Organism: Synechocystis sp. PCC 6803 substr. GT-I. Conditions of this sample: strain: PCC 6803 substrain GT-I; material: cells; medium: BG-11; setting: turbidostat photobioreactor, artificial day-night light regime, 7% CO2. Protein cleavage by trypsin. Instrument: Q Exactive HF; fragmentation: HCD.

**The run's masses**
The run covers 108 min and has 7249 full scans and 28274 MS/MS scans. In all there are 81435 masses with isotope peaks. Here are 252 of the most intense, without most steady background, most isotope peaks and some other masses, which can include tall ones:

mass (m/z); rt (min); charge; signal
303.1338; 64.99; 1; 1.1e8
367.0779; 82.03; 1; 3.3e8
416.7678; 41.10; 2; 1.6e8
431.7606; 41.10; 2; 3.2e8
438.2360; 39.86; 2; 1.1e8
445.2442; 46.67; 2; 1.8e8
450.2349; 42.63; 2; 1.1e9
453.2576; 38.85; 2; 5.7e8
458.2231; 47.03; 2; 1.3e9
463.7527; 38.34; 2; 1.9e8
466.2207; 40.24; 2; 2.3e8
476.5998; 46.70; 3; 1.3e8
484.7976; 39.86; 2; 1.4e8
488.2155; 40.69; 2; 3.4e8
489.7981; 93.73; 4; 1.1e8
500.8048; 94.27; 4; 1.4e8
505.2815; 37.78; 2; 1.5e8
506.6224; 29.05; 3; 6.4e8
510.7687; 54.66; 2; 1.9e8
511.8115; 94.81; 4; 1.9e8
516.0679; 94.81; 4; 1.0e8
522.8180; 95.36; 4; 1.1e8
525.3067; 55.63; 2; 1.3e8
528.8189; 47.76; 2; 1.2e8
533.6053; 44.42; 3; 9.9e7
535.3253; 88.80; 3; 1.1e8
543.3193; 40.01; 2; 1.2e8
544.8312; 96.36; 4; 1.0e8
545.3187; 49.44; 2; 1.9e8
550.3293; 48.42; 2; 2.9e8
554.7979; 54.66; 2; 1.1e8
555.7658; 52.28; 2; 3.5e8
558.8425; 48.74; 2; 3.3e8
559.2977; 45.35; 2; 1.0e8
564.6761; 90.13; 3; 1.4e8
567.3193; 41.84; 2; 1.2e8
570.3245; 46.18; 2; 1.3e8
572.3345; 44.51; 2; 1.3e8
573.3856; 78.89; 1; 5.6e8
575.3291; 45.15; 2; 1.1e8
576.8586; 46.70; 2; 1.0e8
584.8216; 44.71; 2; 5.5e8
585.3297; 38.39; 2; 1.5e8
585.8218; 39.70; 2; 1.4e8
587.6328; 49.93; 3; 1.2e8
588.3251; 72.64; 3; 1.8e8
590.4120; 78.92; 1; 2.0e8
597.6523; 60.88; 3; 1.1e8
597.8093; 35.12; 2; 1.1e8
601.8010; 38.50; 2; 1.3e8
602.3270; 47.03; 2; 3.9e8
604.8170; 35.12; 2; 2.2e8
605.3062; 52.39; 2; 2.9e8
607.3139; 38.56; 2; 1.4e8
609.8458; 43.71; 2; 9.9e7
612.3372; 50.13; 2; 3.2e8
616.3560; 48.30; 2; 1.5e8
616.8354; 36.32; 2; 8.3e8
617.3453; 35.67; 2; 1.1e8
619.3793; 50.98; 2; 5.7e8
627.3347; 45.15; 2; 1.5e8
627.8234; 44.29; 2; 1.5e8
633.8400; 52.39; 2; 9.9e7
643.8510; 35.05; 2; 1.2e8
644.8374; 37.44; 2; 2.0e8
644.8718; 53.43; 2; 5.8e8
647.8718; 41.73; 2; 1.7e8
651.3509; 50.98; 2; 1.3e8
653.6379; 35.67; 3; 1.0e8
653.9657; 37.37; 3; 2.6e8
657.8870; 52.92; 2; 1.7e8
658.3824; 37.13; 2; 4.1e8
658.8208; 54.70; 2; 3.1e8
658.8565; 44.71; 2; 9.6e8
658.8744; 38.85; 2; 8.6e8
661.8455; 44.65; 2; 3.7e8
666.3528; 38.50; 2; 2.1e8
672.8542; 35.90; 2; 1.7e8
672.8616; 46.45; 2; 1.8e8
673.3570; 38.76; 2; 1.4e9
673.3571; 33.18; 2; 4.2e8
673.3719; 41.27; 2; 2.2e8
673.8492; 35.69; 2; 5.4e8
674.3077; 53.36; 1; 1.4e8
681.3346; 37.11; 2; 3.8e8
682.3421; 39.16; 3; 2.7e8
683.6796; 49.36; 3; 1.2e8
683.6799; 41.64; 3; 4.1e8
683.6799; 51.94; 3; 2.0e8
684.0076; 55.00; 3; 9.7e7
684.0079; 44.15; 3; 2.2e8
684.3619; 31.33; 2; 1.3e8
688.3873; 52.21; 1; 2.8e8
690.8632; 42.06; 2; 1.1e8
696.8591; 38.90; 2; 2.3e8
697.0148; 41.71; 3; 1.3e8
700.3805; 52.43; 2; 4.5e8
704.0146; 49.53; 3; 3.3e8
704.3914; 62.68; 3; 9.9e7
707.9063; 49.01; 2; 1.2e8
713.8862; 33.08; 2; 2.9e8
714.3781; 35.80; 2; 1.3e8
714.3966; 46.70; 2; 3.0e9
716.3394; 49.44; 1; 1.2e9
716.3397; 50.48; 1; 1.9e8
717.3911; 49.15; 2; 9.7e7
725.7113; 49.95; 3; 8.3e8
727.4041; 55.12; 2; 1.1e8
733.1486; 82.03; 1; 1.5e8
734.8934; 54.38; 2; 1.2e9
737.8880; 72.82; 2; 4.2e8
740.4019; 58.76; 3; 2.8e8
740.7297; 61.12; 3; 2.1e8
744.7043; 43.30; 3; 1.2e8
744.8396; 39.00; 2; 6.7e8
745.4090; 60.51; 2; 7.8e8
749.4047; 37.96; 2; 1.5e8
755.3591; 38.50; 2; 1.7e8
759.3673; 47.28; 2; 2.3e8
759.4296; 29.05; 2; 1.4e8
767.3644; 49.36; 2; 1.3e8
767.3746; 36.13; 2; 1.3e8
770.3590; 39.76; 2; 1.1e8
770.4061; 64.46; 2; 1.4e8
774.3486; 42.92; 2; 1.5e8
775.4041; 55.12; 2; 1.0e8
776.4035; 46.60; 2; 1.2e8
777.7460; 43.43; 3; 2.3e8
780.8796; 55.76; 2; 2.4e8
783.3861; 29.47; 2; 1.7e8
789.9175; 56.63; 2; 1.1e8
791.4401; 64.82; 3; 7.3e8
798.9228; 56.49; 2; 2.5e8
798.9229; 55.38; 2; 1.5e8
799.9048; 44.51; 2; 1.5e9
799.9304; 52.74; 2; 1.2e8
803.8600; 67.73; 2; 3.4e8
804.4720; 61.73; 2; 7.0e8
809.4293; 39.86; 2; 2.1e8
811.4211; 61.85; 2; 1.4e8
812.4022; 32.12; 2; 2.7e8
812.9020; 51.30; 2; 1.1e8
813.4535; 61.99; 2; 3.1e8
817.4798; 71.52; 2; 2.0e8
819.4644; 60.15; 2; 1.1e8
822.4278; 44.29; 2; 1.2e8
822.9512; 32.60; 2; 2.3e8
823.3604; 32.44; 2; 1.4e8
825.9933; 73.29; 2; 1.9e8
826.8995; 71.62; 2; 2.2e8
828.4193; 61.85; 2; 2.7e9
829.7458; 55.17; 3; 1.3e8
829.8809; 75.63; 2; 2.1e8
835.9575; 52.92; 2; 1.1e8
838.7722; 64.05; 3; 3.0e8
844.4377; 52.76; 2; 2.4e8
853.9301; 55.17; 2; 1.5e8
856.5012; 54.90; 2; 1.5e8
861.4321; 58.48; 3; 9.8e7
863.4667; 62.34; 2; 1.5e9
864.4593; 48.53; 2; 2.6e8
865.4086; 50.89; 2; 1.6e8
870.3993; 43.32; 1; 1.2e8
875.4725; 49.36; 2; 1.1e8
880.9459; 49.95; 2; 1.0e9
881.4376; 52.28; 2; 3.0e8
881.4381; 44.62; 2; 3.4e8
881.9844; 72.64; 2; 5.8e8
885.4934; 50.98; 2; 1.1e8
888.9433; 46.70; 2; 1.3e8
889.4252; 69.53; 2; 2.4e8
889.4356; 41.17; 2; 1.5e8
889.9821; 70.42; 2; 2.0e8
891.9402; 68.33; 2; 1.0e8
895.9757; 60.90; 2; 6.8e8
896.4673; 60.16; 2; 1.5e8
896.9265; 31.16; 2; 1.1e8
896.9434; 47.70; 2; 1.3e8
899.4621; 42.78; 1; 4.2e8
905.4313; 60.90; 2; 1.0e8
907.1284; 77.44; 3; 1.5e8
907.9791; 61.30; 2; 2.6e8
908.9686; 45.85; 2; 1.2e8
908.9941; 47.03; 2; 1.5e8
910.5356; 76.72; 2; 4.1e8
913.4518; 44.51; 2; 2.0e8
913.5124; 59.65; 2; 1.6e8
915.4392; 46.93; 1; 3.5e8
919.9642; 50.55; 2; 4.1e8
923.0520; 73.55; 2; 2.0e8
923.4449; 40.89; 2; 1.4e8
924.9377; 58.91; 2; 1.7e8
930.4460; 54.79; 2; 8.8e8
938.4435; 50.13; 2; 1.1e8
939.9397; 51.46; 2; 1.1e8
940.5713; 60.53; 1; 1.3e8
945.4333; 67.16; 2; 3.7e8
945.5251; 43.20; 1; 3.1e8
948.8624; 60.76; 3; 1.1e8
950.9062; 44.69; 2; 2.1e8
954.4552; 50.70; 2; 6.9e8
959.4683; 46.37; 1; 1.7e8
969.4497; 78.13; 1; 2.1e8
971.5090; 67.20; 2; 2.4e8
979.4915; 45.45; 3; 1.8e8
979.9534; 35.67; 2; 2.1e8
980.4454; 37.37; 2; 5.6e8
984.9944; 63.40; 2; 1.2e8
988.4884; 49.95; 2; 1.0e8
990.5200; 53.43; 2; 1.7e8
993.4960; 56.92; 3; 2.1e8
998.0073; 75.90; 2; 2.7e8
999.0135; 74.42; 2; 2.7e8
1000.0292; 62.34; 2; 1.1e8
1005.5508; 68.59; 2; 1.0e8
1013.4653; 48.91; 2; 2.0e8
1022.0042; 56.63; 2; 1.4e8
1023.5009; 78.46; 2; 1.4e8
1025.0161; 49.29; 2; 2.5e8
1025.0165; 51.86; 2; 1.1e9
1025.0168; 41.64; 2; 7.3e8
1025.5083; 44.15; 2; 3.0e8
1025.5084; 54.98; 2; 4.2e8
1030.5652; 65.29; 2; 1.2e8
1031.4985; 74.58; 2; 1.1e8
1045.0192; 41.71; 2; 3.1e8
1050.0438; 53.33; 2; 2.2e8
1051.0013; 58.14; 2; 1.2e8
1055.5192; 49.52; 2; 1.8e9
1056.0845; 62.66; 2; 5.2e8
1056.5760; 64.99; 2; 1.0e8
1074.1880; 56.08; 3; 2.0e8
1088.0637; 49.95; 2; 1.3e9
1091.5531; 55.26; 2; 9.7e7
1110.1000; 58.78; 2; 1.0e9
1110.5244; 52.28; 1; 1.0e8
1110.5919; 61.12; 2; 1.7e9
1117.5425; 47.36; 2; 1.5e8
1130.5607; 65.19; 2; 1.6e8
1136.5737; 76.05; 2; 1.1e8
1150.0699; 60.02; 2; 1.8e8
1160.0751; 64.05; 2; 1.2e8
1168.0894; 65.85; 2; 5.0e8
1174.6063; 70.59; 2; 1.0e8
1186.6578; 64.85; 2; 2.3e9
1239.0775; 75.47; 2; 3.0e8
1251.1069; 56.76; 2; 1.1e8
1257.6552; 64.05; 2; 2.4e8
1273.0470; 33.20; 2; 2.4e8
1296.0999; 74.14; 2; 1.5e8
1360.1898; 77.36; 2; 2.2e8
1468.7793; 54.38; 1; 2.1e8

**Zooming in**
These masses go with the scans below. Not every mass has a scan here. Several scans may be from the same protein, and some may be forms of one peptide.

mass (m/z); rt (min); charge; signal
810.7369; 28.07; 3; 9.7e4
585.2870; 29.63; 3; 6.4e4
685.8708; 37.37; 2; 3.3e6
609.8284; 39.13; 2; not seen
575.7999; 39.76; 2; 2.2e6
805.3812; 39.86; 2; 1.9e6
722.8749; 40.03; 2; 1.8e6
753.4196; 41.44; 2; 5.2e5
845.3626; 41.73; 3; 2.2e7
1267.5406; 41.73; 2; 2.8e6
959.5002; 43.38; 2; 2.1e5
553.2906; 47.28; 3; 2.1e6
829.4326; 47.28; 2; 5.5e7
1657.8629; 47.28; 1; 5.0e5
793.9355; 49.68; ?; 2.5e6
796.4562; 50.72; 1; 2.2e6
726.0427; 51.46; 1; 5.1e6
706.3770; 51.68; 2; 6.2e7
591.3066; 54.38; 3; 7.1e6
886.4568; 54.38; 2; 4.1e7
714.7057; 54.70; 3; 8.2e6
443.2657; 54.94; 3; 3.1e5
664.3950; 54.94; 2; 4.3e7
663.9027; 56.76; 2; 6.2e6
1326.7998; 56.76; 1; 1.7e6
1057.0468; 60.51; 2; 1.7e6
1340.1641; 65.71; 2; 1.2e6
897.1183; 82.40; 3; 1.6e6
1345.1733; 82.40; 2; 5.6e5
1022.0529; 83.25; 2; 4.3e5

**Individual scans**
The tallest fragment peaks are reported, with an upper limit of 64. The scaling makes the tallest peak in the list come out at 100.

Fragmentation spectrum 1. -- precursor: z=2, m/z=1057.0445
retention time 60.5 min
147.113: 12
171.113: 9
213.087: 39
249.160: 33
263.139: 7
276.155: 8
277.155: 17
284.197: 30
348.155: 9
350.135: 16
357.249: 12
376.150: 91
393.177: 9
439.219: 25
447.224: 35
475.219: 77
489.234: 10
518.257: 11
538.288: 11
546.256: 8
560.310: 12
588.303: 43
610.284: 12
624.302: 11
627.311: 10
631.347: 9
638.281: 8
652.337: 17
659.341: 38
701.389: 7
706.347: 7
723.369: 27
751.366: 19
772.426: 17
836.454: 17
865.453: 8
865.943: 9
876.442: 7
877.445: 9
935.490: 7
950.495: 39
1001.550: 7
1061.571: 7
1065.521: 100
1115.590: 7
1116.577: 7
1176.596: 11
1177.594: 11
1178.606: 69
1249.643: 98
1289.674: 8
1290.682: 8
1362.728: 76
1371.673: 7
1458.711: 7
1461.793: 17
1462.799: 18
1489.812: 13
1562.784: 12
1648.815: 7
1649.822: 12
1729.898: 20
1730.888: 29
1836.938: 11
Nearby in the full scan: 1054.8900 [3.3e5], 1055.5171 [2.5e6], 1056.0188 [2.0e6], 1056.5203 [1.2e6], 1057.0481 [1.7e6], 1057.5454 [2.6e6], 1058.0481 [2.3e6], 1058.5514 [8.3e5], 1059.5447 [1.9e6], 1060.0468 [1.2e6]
Potential peptides:
#1 LYPDYVIALN[Deamidated]NLANVYEK (prob. 95%)
Explained peaks: y1 at 147.11 | int. PD at 213.09 | a2 at 249.16 | int. YV at 263.14 | y2 at 276.16 | b2 at 277.16 | int. VIA at 284.20 | int. YPD at 376.15 | y3 at 439.22 | int. PDYV at 475.22 | b4 at 489.23 | y4 at 538.29 | int. PDYVI at 588.30 | y5 at 652.34 | int. PDYVIA at 659.34 | y6-NH3 at 706.35 | y6 at 723.37 | b6 at 751.37 | y7 at 836.45 | b8 at 935.49 | y8 at 950.50 | y9 at 1065.52 | y10 at 1178.61 | y11 at 1249.64 | y12 at 1362.73 | y13 at 1461.79 | y13 isotope at 1462.80 | y16 at 1836.94

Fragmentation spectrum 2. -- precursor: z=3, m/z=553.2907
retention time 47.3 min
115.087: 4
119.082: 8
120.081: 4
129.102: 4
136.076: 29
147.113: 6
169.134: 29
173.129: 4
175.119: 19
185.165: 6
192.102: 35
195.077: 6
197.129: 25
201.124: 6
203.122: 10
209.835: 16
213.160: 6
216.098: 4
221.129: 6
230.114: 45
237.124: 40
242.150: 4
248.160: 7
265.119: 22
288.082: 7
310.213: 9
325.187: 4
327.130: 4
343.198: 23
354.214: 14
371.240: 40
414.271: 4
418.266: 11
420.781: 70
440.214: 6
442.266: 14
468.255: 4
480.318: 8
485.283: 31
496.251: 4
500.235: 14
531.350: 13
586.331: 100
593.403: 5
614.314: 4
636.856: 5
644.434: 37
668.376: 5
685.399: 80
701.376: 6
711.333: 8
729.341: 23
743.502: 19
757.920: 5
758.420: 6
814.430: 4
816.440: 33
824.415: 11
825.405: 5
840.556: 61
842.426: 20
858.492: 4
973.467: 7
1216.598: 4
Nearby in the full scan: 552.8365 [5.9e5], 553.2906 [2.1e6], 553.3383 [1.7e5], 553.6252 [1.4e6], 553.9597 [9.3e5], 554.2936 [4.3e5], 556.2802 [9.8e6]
Potential peptides:
#1 TQLVGDDLMVTNPVR (prob. 99%)
Explained peaks: int. PV-CO at 169.13 | int. VT-CO at 173.13 | y1 at 175.12 | int. LV-CO at 185.17 | int. PV at 197.13 | int. VT at 201.12 | int. LV at 213.16 | int. TN at 216.10 | b2 at 230.11 | int. QL at 242.15 | int. GDD at 288.08 | b3-H2O at 325.19 | b3 at 343.20 | y3-NH3 at 354.21 | y3 at 371.24 | a4 at 414.27 | b4 at 442.27 | y4-NH3 at 468.26 | y4 at 485.28 | y5 at 586.33 | b6 at 614.31 | y6-NH3 at 668.38 | y6 at 685.40 | b7-H2O at 711.33 | b7 at 729.34 | a8 at 814.43 | y7 at 816.44 | b8-H2O at 824.42 | b8-NH3 at 825.41 | b8 at 842.43 | b9 at 973.47 | y11 at 1216.60
Probable second peptide in the scan: YTPVLLGITK (2+), giving y1 at 147.11 | y2 at 248.16 | b2 at 265.12 | y4 at 418.27 | y5 at 531.35 | y6 at 644.43 | y7 at 743.50 | y8 at 840.56

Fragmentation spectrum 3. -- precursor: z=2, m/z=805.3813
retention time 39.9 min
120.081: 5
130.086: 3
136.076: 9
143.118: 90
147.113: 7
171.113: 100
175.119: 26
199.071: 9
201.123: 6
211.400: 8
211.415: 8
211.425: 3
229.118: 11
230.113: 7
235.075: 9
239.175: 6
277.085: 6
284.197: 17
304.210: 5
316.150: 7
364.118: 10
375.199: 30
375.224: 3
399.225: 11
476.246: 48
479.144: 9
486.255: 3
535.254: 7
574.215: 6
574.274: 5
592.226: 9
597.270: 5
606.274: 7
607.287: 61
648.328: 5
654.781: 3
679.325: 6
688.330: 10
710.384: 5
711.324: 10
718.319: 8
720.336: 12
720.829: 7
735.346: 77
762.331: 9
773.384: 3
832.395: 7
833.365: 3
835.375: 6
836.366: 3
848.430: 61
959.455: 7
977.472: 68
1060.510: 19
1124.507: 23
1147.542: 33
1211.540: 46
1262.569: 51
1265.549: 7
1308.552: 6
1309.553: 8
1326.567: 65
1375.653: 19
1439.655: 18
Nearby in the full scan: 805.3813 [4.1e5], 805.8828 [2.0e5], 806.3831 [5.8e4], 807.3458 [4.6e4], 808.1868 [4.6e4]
Potential peptides:
#1 AVLDSM[Oxidation]ELQMTAER (prob. 99%)
Explained peaks: a2 at 143.12 | b2 at 171.11 | y1 at 175.12 | int. LD-CO at 201.12 | int. LD at 229.12 | int. SM[Oxidation] at 235.08 | int. M[Oxidation]E at 277.09 | b3 at 284.20 | int. LDS at 316.15 | int. SM[Oxidation]E at 364.12 | y3 at 375.20 | b4 at 399.23 | y4 at 476.25 | int. DSM[Oxidation]E at 479.14 | b5 at 486.26 | y10-CH4SO++ at 574.27 | y10-H2O++ at 597.27 | y10++ at 606.27 | y5 at 607.29 | y11-H2O++ at 654.78 | y12-CH4SO++ at 688.33 | y12-H2O++ at 711.32 | y6-NH3 at 718.32 | y12++ at 720.34 | y6 at 735.35 | b7 at 762.33 | parent-CH4SO++ at 773.38 | y7 at 848.43 | y8-H2O at 959.46 | y8 at 977.47 | y9-CH4SO at 1060.51 | y9 at 1124.51 | y10-CH4SO at 1147.54 | y10 at 1211.54 | y11-CH4SO at 1262.57 | y11-H2O at 1308.55 | y11-H2O isotope at 1309.55 | y11 at 1326.57 | y12-CH4SO at 1375.65 | y12 at 1439.66

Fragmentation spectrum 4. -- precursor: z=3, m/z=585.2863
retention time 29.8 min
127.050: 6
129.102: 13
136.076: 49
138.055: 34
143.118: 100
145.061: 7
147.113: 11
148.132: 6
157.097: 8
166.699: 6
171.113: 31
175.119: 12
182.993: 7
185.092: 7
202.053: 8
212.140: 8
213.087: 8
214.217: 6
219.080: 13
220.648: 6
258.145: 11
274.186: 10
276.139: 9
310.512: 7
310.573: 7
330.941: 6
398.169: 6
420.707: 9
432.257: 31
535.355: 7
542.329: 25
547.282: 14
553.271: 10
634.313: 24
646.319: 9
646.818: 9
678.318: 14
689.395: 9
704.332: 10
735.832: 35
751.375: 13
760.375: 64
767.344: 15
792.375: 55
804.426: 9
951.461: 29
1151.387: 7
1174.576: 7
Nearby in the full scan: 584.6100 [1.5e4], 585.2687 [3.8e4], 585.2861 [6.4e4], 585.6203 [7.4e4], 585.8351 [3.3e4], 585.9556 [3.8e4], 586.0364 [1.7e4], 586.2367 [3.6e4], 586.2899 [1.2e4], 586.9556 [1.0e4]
Relative to scan 3, the neutral mass is about 144.09 Da heavier. Shared peaks include that scan's b2. Shifted by that mass, divided by the ion's charge: that scan's y5 to 751.38 (y6 here), y10++ to 678.32 (y11++ here), y12++ to 792.38 (y13++ here).
Potential peptides:
#1 AVLDSM[Oxidation]ELQM[Oxidation]TAERK (prob. 90%)
Explained peaks: y1-H2O at 129.10 | a2 at 143.12 | y1 at 147.11 | b2 at 171.11 | y3 at 432.26 | y11-CH4SO++ at 646.32 | y11-CH4SO++ isotope at 646.82 | y11++ at 678.32 | y12++ at 735.83 | y6 at 751.38 | y13-CH4SO++ at 760.38 | y13++ at 792.38
Probable second peptide in the scan: AM[Oxidation]M[Oxidation]DFPAVQK (2+), giving b2 at 219.08 | y5 at 542.33 | y6 at 689.40 | y7 at 804.43 | y8 at 951.46

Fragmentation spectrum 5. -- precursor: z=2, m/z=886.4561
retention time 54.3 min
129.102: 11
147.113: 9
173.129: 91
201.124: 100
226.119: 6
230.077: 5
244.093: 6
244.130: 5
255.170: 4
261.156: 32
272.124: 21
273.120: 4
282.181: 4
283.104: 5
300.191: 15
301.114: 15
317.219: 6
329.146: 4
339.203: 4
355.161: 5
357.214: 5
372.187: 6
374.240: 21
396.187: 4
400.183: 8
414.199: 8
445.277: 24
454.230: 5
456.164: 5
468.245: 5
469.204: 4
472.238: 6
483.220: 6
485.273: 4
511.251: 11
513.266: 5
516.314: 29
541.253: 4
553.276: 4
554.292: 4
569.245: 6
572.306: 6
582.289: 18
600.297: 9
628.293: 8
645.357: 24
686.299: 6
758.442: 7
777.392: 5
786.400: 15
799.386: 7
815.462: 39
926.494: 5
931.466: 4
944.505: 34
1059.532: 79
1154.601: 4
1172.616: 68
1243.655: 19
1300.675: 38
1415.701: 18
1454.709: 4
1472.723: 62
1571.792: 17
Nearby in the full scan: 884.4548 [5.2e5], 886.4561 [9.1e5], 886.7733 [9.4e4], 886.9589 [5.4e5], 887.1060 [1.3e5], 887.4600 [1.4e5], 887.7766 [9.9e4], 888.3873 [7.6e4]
Potential peptides:
#1 SIVGDGALDEGLEAALNK (prob. 99%)
Explained peaks: y1-H2O at 129.10 | y1 at 147.11 | a2 at 173.13 | b2 at 201.12 | int. GDG at 230.08 | int. DGA at 244.09 | y2-NH3 at 244.13 | y2 at 261.16 | int. VGD at 272.12 | b3-H2O at 282.18 | b3 at 300.19 | int. GDGA at 301.11 | int. VGDG at 329.15 | b4-H2O at 339.20 | b4 at 357.21 | y3 at 374.24 | y4 at 445.28 | b5-H2O at 454.23 | b5 at 472.24 | b6-H2O at 511.25 | y5 at 516.31 | a7 at 572.31 | b7-H2O at 582.29 | b7 at 600.30 | y6 at 645.36 | y7 at 758.44 | y16-H2O++ at 777.39 | y16++ at 786.40 | y8 at 815.46 | y9-H2O at 926.49 | y9 at 944.51 | y10 at 1059.53 | y11-H2O at 1154.60 | y11 at 1172.62 | y12 at 1243.66 | y13 at 1300.68 | y14 at 1415.70 | y15-H2O at 1454.71 | y15 at 1472.72 | y16 at 1571.79

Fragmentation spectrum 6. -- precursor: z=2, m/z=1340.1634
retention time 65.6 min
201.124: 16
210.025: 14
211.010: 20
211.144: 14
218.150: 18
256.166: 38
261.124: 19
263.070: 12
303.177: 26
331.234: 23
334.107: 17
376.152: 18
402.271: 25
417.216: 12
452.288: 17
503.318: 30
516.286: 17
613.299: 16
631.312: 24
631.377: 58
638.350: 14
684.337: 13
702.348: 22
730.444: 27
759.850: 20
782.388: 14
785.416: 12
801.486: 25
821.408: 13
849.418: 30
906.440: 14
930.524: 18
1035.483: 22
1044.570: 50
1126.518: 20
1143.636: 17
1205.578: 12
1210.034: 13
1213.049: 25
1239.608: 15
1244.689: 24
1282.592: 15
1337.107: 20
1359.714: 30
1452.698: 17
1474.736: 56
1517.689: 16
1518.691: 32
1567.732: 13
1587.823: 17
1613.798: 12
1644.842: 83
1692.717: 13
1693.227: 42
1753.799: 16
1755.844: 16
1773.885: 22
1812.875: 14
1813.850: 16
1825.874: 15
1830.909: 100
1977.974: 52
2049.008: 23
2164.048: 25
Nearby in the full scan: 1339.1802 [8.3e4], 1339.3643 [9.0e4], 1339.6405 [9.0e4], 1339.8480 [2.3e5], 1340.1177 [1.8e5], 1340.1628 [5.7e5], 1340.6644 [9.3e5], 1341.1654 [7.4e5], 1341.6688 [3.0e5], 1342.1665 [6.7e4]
Potential peptides:
#1 VGVIM[Oxidation]DAFGEGLDDTVNEAVQTAIAK (prob. 99%)
Explained peaks: y2-NH3 at 201.12 | y2 at 218.15 | b3 at 256.17 | int. IM[Oxidation] at 261.12 | int. M[Oxidation]D at 263.07 | y3 at 331.23 | int. M[Oxidation]DA at 334.11 | int. IM[Oxidation]D at 376.15 | y4 at 402.27 | int. GVIM[Oxidation] at 417.22 | b5-CH4SO at 452.29 | y5 at 503.32 | b5 at 516.29 | b6-H2O at 613.30 | b6 at 631.31 | y6 at 631.38 | b7-CH4SO at 638.35 | b7-H2O at 684.34 | b7 at 702.35 | y7 at 730.44 | y15-H2O++ at 785.42 | y8 at 801.49 | b8 at 849.42 | b9 at 906.44 | y9 at 930.52 | b10 at 1035.48 | y10 at 1044.57 | y11 at 1143.64 | b12 at 1205.58 | y12 at 1244.69 | y13 at 1359.71 | y14 at 1474.74 | b15-H2O at 1518.69 | y15 at 1587.82 | y16 at 1644.84 | y17 at 1773.89 | y18 at 1830.91 | y19 at 1977.97 | y20 at 2049.01 | y21 at 2164.05

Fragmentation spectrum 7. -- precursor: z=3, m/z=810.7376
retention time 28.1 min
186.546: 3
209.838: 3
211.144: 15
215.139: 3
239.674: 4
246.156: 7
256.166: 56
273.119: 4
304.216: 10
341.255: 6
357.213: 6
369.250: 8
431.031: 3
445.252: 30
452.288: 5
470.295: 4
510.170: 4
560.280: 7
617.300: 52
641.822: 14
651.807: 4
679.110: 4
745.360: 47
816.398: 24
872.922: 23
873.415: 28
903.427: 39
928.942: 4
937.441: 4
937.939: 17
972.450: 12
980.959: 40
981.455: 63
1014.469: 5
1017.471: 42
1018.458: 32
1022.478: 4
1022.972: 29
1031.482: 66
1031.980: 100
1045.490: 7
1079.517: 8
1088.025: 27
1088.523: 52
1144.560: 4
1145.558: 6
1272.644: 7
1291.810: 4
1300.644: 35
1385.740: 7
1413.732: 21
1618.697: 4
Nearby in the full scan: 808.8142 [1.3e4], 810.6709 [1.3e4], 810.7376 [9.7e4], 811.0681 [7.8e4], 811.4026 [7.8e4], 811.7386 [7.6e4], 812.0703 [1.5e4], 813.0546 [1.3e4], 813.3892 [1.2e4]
Potential peptides:
#1 AAILTSEGQRDSAINSAQGDAQAR (prob. 99%)
Explained peaks: int. LT at 215.14 | y2 at 246.16 | b3 at 256.17 | int. NSA at 273.12 | a4 at 341.26 | b4 at 369.25 | y4 at 445.25 | b5-H2O at 452.29 | b5 at 470.30 | y5 at 560.28 | y6 at 617.30 | b13-H2O++ at 641.82 | y7 at 745.36 | y8 at 816.40 | y17++ at 872.92 | y9 at 903.43 | y18++ at 937.44 | y19-NH3++ at 972.45 | y19++ at 980.96 | y19++ isotope at 981.46 | y10 at 1017.47 | y20-H2O++ at 1022.48 | y20-NH3++ at 1022.97 | y20++ at 1031.48 | y20++ isotope at 1031.98 | y21-NH3++ at 1079.52 | y21++ at 1088.03 | y21++ isotope at 1088.52 | y22++ at 1144.56 | b13 at 1300.64 | a14 at 1385.74 | b14 at 1413.73

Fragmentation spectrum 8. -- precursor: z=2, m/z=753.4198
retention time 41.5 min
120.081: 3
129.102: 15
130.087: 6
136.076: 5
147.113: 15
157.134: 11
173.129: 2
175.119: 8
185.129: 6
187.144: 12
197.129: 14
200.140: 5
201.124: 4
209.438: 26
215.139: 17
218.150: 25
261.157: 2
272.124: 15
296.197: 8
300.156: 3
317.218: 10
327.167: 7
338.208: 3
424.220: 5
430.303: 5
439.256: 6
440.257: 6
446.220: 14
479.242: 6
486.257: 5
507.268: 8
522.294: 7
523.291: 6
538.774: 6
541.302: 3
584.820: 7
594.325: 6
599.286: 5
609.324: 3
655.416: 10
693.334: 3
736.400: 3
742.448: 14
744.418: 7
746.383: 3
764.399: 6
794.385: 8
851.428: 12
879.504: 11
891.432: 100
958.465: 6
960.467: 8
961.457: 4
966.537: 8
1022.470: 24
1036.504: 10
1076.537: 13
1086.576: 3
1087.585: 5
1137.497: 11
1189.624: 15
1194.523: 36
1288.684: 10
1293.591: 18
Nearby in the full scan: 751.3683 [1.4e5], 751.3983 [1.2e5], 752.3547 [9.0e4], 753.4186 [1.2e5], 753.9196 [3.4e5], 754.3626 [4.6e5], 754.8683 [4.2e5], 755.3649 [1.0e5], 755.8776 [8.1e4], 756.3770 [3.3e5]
Potential peptides:
#1 [Gln->pyro-Glu]-QLLTTSHSPQLVAK (prob. 99%)
Explained peaks: y1-H2O at 129.10 | y1-NH3 at 130.09 | y1 at 147.11 | a2 at 197.13 | y2-H2O at 200.14 | y2-NH3 at 201.12 | y2 at 218.15 | y3 at 317.22 | b3 at 338.21 | y4 at 430.30 | b4 at 439.26 | y8++ at 440.26 | b5-H2O at 522.29 | b10++ at 538.77 | y11++ at 584.82 | b6-H2O at 609.32 | y6 at 655.42 | a7 at 736.40 | y7 at 742.45 | parent-H2O++ at 744.42 | b7-H2O at 746.38 | b7 at 764.40 | b8 at 851.43 | y8 at 879.50 | y9 at 966.54 | b10 at 1076.54 | b11 at 1189.62 | b12 at 1288.68

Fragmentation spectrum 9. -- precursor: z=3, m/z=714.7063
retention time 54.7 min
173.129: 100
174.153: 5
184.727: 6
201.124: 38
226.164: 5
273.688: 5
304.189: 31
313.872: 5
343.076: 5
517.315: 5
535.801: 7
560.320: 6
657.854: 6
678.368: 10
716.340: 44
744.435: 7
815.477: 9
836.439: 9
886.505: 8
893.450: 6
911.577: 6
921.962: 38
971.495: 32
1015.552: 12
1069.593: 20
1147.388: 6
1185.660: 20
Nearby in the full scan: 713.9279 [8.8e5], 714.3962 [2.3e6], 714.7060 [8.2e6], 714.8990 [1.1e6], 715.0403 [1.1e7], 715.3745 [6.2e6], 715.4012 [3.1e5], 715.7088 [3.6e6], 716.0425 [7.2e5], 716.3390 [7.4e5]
Relative to scan 5, the neutral mass is about 370.20 Da heavier. The peaks in common include that scan's b2. Moved by the same mass: scan 5's y1 to 517.32 (y4 here), y3 to 744.44 (y6 here), y4 to 815.48 (y7 here), y5 to 886.51 (y8 here), y6 to 1015.55 (y9 here).
Potential peptides:
#1 SIVGDGALDEGLEAALNKVDR (prob. 99%)
Explained peaks: a2 at 173.13 | b2 at 201.12 | y4 at 517.32 | y12++ at 657.85 | y6 at 744.44 | y7 at 815.48 | y8 at 886.51 | y17++ at 893.45 | y18++ at 921.96 | y19++ at 971.50 | y9 at 1015.55 | y11 at 1185.66

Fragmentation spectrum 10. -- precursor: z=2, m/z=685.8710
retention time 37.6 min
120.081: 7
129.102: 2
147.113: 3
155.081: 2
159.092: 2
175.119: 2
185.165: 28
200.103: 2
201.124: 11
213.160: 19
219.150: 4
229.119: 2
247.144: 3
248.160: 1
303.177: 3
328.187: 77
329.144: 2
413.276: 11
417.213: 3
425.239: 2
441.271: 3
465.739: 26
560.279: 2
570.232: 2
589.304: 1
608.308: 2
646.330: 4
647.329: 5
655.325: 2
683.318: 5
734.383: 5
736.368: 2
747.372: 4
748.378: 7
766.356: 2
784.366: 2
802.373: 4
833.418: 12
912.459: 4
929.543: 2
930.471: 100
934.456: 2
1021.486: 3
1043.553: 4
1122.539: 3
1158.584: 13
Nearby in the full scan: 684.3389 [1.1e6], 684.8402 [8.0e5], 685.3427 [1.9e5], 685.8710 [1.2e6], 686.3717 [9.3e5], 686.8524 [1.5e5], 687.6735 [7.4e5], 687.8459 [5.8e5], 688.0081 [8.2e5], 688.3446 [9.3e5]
Potential peptides:
#1 VIDIPPQSC[Carbamidomethyl]ITK (prob. 99%)
Explained peaks: y1-H2O at 129.10 | y1 at 147.11 | a2 at 185.17 | int. ID-CO at 201.12 | b2 at 213.16 | int. ID at 229.12 | y2 at 248.16 | b3 at 328.19 | a4 at 413.28 | y7++ at 417.21 | b4 at 441.27 | y8++ at 465.74 | int. PPQSC[Carbamidomethyl] at 570.23 | y5 at 608.31 | int. PPQSC[Carbamidomethyl]I at 683.32 | y6 at 736.37 | y7 at 833.42 | y8-H2O at 912.46 | y8 at 930.47 | y9 at 1043.55 | y10 at 1158.58

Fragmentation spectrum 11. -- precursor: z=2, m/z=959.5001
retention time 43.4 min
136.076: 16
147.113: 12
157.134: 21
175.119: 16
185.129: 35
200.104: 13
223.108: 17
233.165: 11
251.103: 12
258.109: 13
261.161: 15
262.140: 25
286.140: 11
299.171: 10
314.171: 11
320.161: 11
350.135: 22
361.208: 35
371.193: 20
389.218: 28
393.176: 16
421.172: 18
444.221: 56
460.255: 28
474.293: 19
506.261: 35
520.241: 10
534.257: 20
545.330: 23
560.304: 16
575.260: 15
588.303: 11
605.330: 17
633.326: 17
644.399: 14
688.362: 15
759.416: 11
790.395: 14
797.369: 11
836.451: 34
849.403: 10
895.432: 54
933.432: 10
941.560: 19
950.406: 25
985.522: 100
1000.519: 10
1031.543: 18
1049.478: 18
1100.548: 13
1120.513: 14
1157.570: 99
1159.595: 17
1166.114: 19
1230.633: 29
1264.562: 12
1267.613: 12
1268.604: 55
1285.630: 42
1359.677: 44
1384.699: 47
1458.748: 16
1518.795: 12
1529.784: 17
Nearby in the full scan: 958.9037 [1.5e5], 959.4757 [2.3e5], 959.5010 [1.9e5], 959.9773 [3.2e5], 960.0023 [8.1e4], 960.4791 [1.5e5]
Potential peptides:
#1 FLQAVEAQTEIQANVEK (prob. 99%)
Explained peaks: y1 at 147.11 | a2 at 233.17 | b2 at 261.16 | b3 at 389.22 | b4 at 460.26 | y5 at 560.30 | b6 at 688.36 | y9 at 1031.54 | y10 at 1159.60 | b11 at 1230.63 | y12 at 1359.68 | y13 at 1458.75 | y14 at 1529.78

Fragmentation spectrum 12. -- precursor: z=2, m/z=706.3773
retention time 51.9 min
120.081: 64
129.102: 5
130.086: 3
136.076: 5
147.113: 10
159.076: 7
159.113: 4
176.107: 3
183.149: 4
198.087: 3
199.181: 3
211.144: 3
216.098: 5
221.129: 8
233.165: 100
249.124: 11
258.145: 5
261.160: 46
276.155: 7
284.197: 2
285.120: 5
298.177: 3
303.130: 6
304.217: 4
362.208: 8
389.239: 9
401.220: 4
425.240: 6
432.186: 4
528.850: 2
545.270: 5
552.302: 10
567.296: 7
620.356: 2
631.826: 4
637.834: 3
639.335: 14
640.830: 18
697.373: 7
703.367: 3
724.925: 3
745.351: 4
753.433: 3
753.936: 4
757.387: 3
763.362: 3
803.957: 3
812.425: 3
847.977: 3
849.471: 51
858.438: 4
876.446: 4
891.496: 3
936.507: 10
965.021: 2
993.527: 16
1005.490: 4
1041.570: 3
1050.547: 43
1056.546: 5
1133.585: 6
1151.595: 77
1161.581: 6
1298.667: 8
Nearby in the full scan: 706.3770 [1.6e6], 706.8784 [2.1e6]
Potential peptides: no reliable match

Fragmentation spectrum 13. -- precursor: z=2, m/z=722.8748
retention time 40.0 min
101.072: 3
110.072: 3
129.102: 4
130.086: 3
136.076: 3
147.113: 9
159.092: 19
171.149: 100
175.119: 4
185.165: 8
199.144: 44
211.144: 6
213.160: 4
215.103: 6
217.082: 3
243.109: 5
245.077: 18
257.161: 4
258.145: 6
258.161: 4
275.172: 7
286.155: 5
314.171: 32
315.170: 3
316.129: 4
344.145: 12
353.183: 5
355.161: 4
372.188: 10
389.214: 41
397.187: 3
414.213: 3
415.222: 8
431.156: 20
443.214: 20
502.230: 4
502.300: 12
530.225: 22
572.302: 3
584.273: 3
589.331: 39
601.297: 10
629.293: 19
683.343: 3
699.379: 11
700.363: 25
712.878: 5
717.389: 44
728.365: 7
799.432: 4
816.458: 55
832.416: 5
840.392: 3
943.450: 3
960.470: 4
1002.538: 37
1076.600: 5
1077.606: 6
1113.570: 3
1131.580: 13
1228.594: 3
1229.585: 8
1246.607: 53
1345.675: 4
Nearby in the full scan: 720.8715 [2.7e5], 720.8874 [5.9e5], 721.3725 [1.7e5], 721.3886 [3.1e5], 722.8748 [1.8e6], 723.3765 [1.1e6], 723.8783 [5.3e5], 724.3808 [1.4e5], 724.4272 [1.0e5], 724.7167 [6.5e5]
Potential peptides:
#1 VVDEWVQSINQK (prob. 99%)
Explained peaks: imm. Q at 101.07 | y1-H2O at 129.10 | y1-NH3 at 130.09 | y1 at 147.11 | imm. W at 159.09 | a2 at 171.15 | b2 at 199.14 | int. VD at 215.10 | int. DE-CO at 217.08 | int. NQ at 243.11 | int. DE at 245.08 | y2-H2O at 257.16 | y2-NH3 at 258.15 | int. WV-CO at 258.16 | y2 at 275.17 | int. WV at 286.16 | b3 at 314.17 | int. EW at 316.13 | int. VDE at 344.15 | y3-NH3 at 372.19 | y3 at 389.21 | int. WVQ at 414.21 | a4 at 415.22 | int. DEW at 431.16 | b4 at 443.21 | y4 at 502.30 | int. VDEW at 530.23 | y5-NH3 at 572.30 | y5 at 589.33 | a5 at 601.30 | b5 at 629.29 | y6-H2O at 699.38 | y6-NH3 at 700.36 | y6 at 717.39 | b6 at 728.37 | y7-NH3 at 799.43 | y7 at 816.46 | b8 at 943.45 | y8 at 1002.54 | y9-H2O at 1113.57 | y9 at 1131.58 | y10-H2O at 1228.59 | y10-NH3 at 1229.59 | y10 at 1246.61 | y11 at 1345.68

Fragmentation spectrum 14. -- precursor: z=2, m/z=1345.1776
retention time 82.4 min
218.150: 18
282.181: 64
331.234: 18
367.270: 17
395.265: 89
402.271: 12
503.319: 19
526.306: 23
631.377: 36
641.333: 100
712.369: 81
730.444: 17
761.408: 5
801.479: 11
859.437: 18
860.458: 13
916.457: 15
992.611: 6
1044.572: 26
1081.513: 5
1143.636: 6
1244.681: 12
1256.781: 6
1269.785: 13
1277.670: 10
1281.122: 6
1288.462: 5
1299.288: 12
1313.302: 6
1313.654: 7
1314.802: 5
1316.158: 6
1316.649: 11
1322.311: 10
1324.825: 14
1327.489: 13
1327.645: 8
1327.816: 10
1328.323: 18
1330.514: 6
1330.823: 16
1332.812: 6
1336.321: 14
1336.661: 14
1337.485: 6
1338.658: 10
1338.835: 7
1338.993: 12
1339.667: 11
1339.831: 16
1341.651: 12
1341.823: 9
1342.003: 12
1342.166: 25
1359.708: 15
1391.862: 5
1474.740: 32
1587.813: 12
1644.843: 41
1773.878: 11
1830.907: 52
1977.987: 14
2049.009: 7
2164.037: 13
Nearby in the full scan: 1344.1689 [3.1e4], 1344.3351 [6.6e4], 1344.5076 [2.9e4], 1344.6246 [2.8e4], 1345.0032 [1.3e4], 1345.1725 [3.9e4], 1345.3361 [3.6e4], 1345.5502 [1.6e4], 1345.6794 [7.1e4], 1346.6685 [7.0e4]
Compared with scan 6, this peptide measures about 10.03 Da heavier. Shared peaks include that scan's y14, y15, y16, y17, y18, y19, y20 and y21. Shifted by that mass: scan 6's b5 to 526.31, b6 to 641.33, b7 to 712.37, b8 to 859.44, b9 to 916.46.
Potential peptides:
#1 [Delta:H(2)C(2)]-VGVIMDAFGEGLDDTVNEAVQTAIAK (prob. 90%)
Explained peaks: y2 at 218.15 | b3 at 282.18 | y3 at 331.23 | a4 at 367.27 | b4 at 395.27 | y4 at 402.27 | y5 at 503.32 | b5 at 526.31 | y6 at 631.38 | b6 at 641.33 | b7 at 712.37 | y7 at 730.44 | y8 at 801.48 | b8 at 859.44 | b9 at 916.46 | y10 at 1044.57 | y11 at 1143.64 | y12 at 1244.68 | parent-NH3++ at 1336.66 | y13 at 1359.71 | y14 at 1474.74 | y15 at 1587.81 | y16 at 1644.84 | y17 at 1773.88 | y18 at 1830.91 | y19 at 1977.99 | y20 at 2049.01 | y21 at 2164.04

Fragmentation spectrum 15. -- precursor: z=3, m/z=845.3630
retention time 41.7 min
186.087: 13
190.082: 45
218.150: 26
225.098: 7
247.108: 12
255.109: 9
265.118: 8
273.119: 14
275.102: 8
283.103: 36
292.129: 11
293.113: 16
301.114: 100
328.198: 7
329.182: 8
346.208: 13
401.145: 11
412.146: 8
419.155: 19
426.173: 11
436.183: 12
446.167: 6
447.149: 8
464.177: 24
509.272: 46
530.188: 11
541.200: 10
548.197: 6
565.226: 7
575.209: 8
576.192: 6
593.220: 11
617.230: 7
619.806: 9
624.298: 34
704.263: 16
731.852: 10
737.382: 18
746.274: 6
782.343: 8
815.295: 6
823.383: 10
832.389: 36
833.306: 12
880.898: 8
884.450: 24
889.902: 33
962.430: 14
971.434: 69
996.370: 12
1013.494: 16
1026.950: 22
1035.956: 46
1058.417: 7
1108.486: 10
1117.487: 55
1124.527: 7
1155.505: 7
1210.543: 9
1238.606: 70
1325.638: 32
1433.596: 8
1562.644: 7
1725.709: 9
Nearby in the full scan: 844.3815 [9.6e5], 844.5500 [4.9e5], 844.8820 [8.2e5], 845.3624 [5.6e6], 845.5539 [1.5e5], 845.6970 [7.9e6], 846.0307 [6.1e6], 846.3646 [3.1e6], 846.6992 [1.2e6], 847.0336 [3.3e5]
Potential peptides:
#1 N[Deamidated]GQYEYDGGSHSPQEFIDYQAK (prob. 98%)
Explained peaks: int. GQ at 186.09 | y2 at 218.15 | int. SH at 225.10 | int. YE-CO at 265.12 | a3 at 273.12 | int. YE-H2O at 275.10 | b3-H2O at 283.10 | int. QY at 292.13 | int. YE at 293.11 | b3 at 301.11 | y3-H2O at 328.20 | y3-NH3 at 329.18 | y3 at 346.21 | a4 at 436.18 | b4-H2O at 446.17 | b4-NH3 at 447.15 | b4 at 464.18 | y4 at 509.27 | a5 at 565.23 | b5-H2O at 575.21 | b5-NH3 at 576.19 | b5 at 593.22 | y10++ at 619.81 | y5 at 624.30 | y12++ at 731.85 | y6 at 737.38 | y15-H2O++ at 823.38 | y15++ at 832.39 | y16-H2O++ at 880.90 | y7 at 884.45 | y16++ at 889.90 | y17-H2O++ at 962.43 | y17++ at 971.43 | y8 at 1013.49 | y18-H2O++ at 1026.95 | y18++ at 1035.96 | y19-H2O++ at 1108.49 | y19++ at 1117.49 | y9-NH3 at 1124.53 | y10 at 1238.61 | y11 at 1325.64

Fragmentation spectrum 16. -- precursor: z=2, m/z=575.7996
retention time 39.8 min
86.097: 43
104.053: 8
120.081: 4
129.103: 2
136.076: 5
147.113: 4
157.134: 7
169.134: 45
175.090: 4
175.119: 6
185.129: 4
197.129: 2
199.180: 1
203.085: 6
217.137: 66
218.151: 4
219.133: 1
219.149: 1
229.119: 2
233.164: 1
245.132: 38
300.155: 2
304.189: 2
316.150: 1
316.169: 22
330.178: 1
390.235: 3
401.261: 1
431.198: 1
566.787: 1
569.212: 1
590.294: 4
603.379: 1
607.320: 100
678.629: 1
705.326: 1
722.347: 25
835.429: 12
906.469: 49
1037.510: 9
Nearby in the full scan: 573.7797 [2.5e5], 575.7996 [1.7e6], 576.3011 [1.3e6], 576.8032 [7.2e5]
Potential peptides:
#1 IMAIDPYTAR (prob. 99%)
Explained peaks: imm. L/I at 86.10 | imm. M at 104.05 | imm. Y at 136.08 | int. AI-CO at 157.13 | int. MA-CO at 175.09 | y1 at 175.12 | int. AI at 185.13 | int. MA at 203.09 | a2 at 217.14 | int. ID at 229.12 | b2 at 245.13 | int. AID at 300.16 | b3 at 316.17 | y3-NH3 at 330.18 | int. MAID at 431.20 | y5-NH3 at 590.29 | y5 at 607.32 | y6-NH3 at 705.33 | y6 at 722.35 | y7 at 835.43 | y8 at 906.47 | y9 at 1037.51

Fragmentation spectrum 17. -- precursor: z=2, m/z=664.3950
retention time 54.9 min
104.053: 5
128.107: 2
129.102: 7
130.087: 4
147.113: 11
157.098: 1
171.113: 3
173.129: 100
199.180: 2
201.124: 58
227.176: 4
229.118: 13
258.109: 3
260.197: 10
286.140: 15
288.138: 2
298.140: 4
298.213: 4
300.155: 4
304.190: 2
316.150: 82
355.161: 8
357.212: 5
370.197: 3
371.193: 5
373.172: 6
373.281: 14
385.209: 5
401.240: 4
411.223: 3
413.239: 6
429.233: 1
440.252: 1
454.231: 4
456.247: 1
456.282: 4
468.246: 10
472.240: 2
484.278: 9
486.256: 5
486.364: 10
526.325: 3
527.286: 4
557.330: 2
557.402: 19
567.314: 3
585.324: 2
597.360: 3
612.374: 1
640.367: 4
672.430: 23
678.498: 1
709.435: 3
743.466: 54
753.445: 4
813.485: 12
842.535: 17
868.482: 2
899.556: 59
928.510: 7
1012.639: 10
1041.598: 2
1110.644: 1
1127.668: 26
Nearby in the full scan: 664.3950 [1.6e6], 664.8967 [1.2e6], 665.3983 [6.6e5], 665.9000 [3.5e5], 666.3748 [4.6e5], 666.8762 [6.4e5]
Potential peptides:
#1 SIDLGVAN[Deamidated]AILIK (prob. 99%)
Explained peaks: y1-H2O at 129.10 | y1-NH3 at 130.09 | y1 at 147.11 | int. GV at 157.10 | int. LG at 171.11 | a2 at 173.13 | int. IL-CO at 199.18 | b2 at 201.12 | int. IL at 227.18 | int. ID at 229.12 | int. AN[Deamidated]A at 258.11 | y2 at 260.20 | int. DLG at 286.14 | b3-H2O at 298.14 | int. AIL at 298.21 | int. N[Deamidated]AI at 300.16 | b3 at 316.15 | int. AN[Deamidated]AI at 371.19 | y3 at 373.28 | int. DLGV at 385.21 | a4 at 401.24 | b4-H2O at 411.22 | int. N[Deamidated]AIL at 413.24 | b4 at 429.23 | b5-H2O at 468.25 | b5 at 486.26 | y4 at 486.36 | a6 at 557.33 | y5 at 557.40 | b6-H2O at 567.31 | b6 at 585.32 | y6 at 672.43 | y7 at 743.47 | y8 at 842.54 | y9 at 899.56 | y10 at 1012.64 | y11-NH3 at 1110.64 | y11 at 1127.67

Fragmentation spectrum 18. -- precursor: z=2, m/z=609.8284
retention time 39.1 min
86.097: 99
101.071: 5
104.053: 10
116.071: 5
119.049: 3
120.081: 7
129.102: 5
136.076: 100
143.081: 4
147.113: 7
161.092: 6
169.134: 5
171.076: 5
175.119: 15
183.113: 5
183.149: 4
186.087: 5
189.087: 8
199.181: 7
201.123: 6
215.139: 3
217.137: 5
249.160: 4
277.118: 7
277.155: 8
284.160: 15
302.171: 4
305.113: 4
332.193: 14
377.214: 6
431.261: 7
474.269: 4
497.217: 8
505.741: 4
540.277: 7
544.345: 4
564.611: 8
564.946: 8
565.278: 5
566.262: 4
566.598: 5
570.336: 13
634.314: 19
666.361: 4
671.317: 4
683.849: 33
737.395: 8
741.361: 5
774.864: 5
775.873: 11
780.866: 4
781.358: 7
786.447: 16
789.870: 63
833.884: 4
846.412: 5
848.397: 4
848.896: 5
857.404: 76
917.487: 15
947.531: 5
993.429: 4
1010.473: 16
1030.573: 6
Potential peptides:
#1 STLMNQLVGQK (prob. 99%)
Explained peaks: imm. L/I at 86.10 | imm. Q at 101.07 | imm. M at 104.05 | y1-H2O at 129.10 | y1 at 147.11 | a2 at 161.09 | b2-H2O at 171.08 | b2 at 189.09 | b3-H2O at 284.16 | b3 at 302.17 | y3 at 332.19 | y4 at 431.26 | y5 at 544.35 | y7 at 786.45 | y8 at 917.49 | y9 at 1030.57

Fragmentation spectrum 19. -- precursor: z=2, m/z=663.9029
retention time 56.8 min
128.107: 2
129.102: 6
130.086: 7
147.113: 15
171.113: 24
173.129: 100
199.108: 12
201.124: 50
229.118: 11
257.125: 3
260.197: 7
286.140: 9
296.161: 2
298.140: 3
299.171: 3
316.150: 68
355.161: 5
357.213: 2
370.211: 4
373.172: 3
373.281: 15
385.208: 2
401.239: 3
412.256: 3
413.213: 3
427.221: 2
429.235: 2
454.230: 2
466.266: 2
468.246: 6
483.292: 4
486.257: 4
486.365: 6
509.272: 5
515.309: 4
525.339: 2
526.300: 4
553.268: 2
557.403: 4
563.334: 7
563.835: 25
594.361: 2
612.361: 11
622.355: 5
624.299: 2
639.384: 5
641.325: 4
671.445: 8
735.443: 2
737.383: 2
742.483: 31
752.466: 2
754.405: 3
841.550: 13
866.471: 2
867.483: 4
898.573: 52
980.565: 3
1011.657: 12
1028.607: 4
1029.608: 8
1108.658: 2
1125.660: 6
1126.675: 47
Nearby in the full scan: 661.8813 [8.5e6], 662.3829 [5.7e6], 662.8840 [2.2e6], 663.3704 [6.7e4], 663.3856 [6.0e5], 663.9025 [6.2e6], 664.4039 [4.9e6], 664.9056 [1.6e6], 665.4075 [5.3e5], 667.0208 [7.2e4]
Compared with scan 17, the neutral mass is about 0.98 Da lighter. The peaks in common include scan 17's b3, b4, b5, y1, y2, y3, y4 and y5. Shifted by that mass: that scan's y6 to 671.45, y7 to 742.48, y8 to 841.55, y9 to 898.57, y10 to 1011.66.
Potential peptides:
#1 SIDLGVANAILIK (prob. 99%)
Explained peaks: y1-H2O at 129.10 | y1-NH3 at 130.09 | y1 at 147.11 | int. LG at 171.11 | a2 at 173.13 | b2 at 201.12 | int. ID at 229.12 | int. ANA at 257.13 | y2 at 260.20 | int. DLG at 286.14 | b3-H2O at 298.14 | int. NAI at 299.17 | b3 at 316.15 | int. ANAI at 370.21 | y3 at 373.28 | int. DLGV at 385.21 | a4 at 401.24 | int. NAIL at 412.26 | b4 at 429.24 | b5-H2O at 468.25 | b5 at 486.26 | y4 at 486.37 | y5 at 557.40 | y6 at 671.45 | y7 at 742.48 | y8 at 841.55 | y9 at 898.57 | y10 at 1011.66 | y11 at 1126.68

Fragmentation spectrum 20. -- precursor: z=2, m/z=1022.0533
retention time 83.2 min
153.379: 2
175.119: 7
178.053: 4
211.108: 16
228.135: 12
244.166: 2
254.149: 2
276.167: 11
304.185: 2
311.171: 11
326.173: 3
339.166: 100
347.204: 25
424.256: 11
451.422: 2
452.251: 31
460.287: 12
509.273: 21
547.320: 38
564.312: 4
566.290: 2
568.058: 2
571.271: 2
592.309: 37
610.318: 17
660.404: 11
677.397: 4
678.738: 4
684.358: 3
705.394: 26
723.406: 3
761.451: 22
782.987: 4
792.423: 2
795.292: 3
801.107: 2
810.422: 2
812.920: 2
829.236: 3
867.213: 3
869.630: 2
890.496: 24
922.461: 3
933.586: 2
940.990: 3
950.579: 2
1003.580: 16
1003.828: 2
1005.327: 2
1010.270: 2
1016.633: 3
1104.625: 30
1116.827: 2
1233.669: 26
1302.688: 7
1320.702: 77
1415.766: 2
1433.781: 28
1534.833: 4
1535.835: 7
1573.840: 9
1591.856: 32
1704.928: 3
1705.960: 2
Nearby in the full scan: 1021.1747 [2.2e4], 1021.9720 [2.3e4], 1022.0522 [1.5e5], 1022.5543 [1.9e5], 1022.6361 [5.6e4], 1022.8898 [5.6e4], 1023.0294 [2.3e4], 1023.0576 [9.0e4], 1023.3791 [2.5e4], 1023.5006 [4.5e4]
Potential peptides:
#1 LN[Ammonia-loss]QIGTLSETLETISLATR (prob. 45%)
#2 LNQ[Ammonia-loss]IGTLSETLETISLATR (prob. 30%)
#3 something unlisted (prob. 25%)
The peaks do not settle the modification site.
Explained peaks for the leading candidate: y1 at 175.12 | b2 at 211.11 | y2 at 276.17 | a3 at 311.17 | b3 at 339.17 | y3 at 347.20 | a4 at 424.26 | b4 at 452.25 | y4 at 460.29 | b5 at 509.27 | y5 at 547.32 | b6-H2O at 592.31 | b6 at 610.32 | y6 at 660.40 | b7-H2O at 705.39 | b7 at 723.41 | y7 at 761.45 | b8-H2O at 792.42 | y8 at 890.50 | y9 at 1003.58 | y10 at 1104.63 | y11 at 1233.67 | y12-H2O at 1302.69 | y12 at 1320.70 | y13-H2O at 1415.77 | y13 at 1433.78 | y14 at 1534.83 | y14 isotope at 1535.84 | y15-H2O at 1573.84 | y15 at 1591.86 | y16 at 1704.93

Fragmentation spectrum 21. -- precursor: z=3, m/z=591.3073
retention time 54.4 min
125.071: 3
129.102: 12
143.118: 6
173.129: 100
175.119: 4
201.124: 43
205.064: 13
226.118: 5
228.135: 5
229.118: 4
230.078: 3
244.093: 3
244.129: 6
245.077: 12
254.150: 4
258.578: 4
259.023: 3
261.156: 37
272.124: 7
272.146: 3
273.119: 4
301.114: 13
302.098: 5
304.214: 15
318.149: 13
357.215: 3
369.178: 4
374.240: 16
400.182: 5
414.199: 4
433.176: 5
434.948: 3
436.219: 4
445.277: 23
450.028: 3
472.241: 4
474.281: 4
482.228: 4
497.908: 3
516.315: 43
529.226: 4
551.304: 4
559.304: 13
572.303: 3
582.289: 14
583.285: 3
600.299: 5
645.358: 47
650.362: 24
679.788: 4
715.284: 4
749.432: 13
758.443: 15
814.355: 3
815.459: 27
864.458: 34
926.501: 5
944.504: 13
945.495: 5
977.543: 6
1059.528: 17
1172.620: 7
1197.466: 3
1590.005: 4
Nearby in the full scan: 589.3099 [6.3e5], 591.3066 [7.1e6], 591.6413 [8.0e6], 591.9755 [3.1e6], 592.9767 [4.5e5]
Same neutral mass as scan 5, at another charge and at about the same time. The peaks in common include scan 5's y4, y5, y6, y7, y8, y9, y10 and y11.
Potential peptides:
#1 SIVGDGALDEGLEAALNK (prob. 99%)
Explained peaks: y1-H2O at 129.10 | a2 at 173.13 | b2 at 201.12 | int. LN at 228.14 | int. LD at 229.12 | int. GDG at 230.08 | int. DGA at 244.09 | y2-NH3 at 244.13 | int. DE at 245.08 | y2 at 261.16 | int. VGD at 272.12 | int. GDGA at 301.11 | int. DEG at 302.10 | b4 at 357.22 | y3 at 374.24 | y4 at 445.28 | b5 at 472.24 | y5 at 516.32 | a7 at 572.30 | b7-H2O at 582.29 | b7 at 600.30 | y6 at 645.36 | y7 at 758.44 | y8 at 815.46 | y9-H2O at 926.50 | y9 at 944.50 | y10 at 1059.53 | y11 at 1172.62

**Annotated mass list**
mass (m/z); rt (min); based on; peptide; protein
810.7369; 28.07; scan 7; AAILTSEGQRDSAINSAQGDAQAR; slr1128
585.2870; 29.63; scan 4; AVLDSM[Oxidation]ELQM[Oxidation]TAERK; slr1128
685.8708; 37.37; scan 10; VIDIPPQSC[Carbamidomethyl]ITK; slr1128
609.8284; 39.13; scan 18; STLMNQLVGQK; era
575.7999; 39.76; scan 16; IMAIDPYTAR; Slr0723 protein (P72668)
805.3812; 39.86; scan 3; AVLDSM[Oxidation]ELQMTAER; slr1128
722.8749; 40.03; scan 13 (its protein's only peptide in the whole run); VVDEWVQSINQK; sll0816 (rests on one peptide)
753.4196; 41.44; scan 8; [Gln->pyro-Glu]-QLLTTSHSPQLVAK; Slr0723 protein (P72668)
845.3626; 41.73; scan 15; N[Deamidated]GQYEYDGGSHSPQEFIDYQAK; eno
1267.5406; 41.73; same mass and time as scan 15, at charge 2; N[Deamidated]GQYEYDGGSHSPQEFIDYQAK; eno
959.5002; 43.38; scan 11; FLQAVEAQTEIQANVEK; Sll0487 protein (Q55818)
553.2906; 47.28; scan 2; TQLVGDDLMVTNPVR; eno
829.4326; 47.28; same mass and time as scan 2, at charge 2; TQLVGDDLMVTNPVR; eno
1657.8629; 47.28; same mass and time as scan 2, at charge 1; TQLVGDDLMVTNPVR; eno
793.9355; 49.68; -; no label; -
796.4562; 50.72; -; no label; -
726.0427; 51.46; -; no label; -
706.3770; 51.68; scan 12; no label; -
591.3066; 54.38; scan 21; SIVGDGALDEGLEAALNK; slr1128
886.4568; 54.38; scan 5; SIVGDGALDEGLEAALNK; slr1128
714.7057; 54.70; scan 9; SIVGDGALDEGLEAALNKVDR; slr1128
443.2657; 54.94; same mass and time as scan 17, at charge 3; SIDLGVAN[Deamidated]AILIK; eno
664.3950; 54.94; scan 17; SIDLGVAN[Deamidated]AILIK; eno
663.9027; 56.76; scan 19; SIDLGVANAILIK; eno
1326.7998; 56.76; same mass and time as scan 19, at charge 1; SIDLGVANAILIK; eno
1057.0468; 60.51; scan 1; LYPDYVIALN[Deamidated]NLANVYEK; ycf37
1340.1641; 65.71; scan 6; VGVIM[Oxidation]DAFGEGLDDTVNEAVQTAIAK; gatA
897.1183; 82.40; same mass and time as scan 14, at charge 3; [Delta:H(2)C(2)]-VGVIMDAFGEGLDDTVNEAVQTAIAK; gatA
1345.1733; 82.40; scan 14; [Delta:H(2)C(2)]-VGVIMDAFGEGLDDTVNEAVQTAIAK; gatA
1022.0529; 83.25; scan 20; LN[Ammonia-loss]QIGTLSETLETISLATR (only a guess); eno, if the peptide is right

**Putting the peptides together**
- Scans 2, 15, 17 and 19: 3 peptides of Enolase (eno, P77972). These scans cover residues 257-278, 311-325 and 329-341 of its 432 residues. Scan 20 may belong here too.
- Scans 3, 4, 5, 7, 9, 10 and 21: 6 peptides of Uncharacterized protein slr1128 (slr1128, P72655). These scans cover residues 65-76, 167-181, 184-207 and 297-317 of its 321 residues.
- Scans 8 and 16: 2 peptides of Slr0723 protein (slr0723, P72668). These scans cover residues 57-70 and 125-134 of its 363 residues.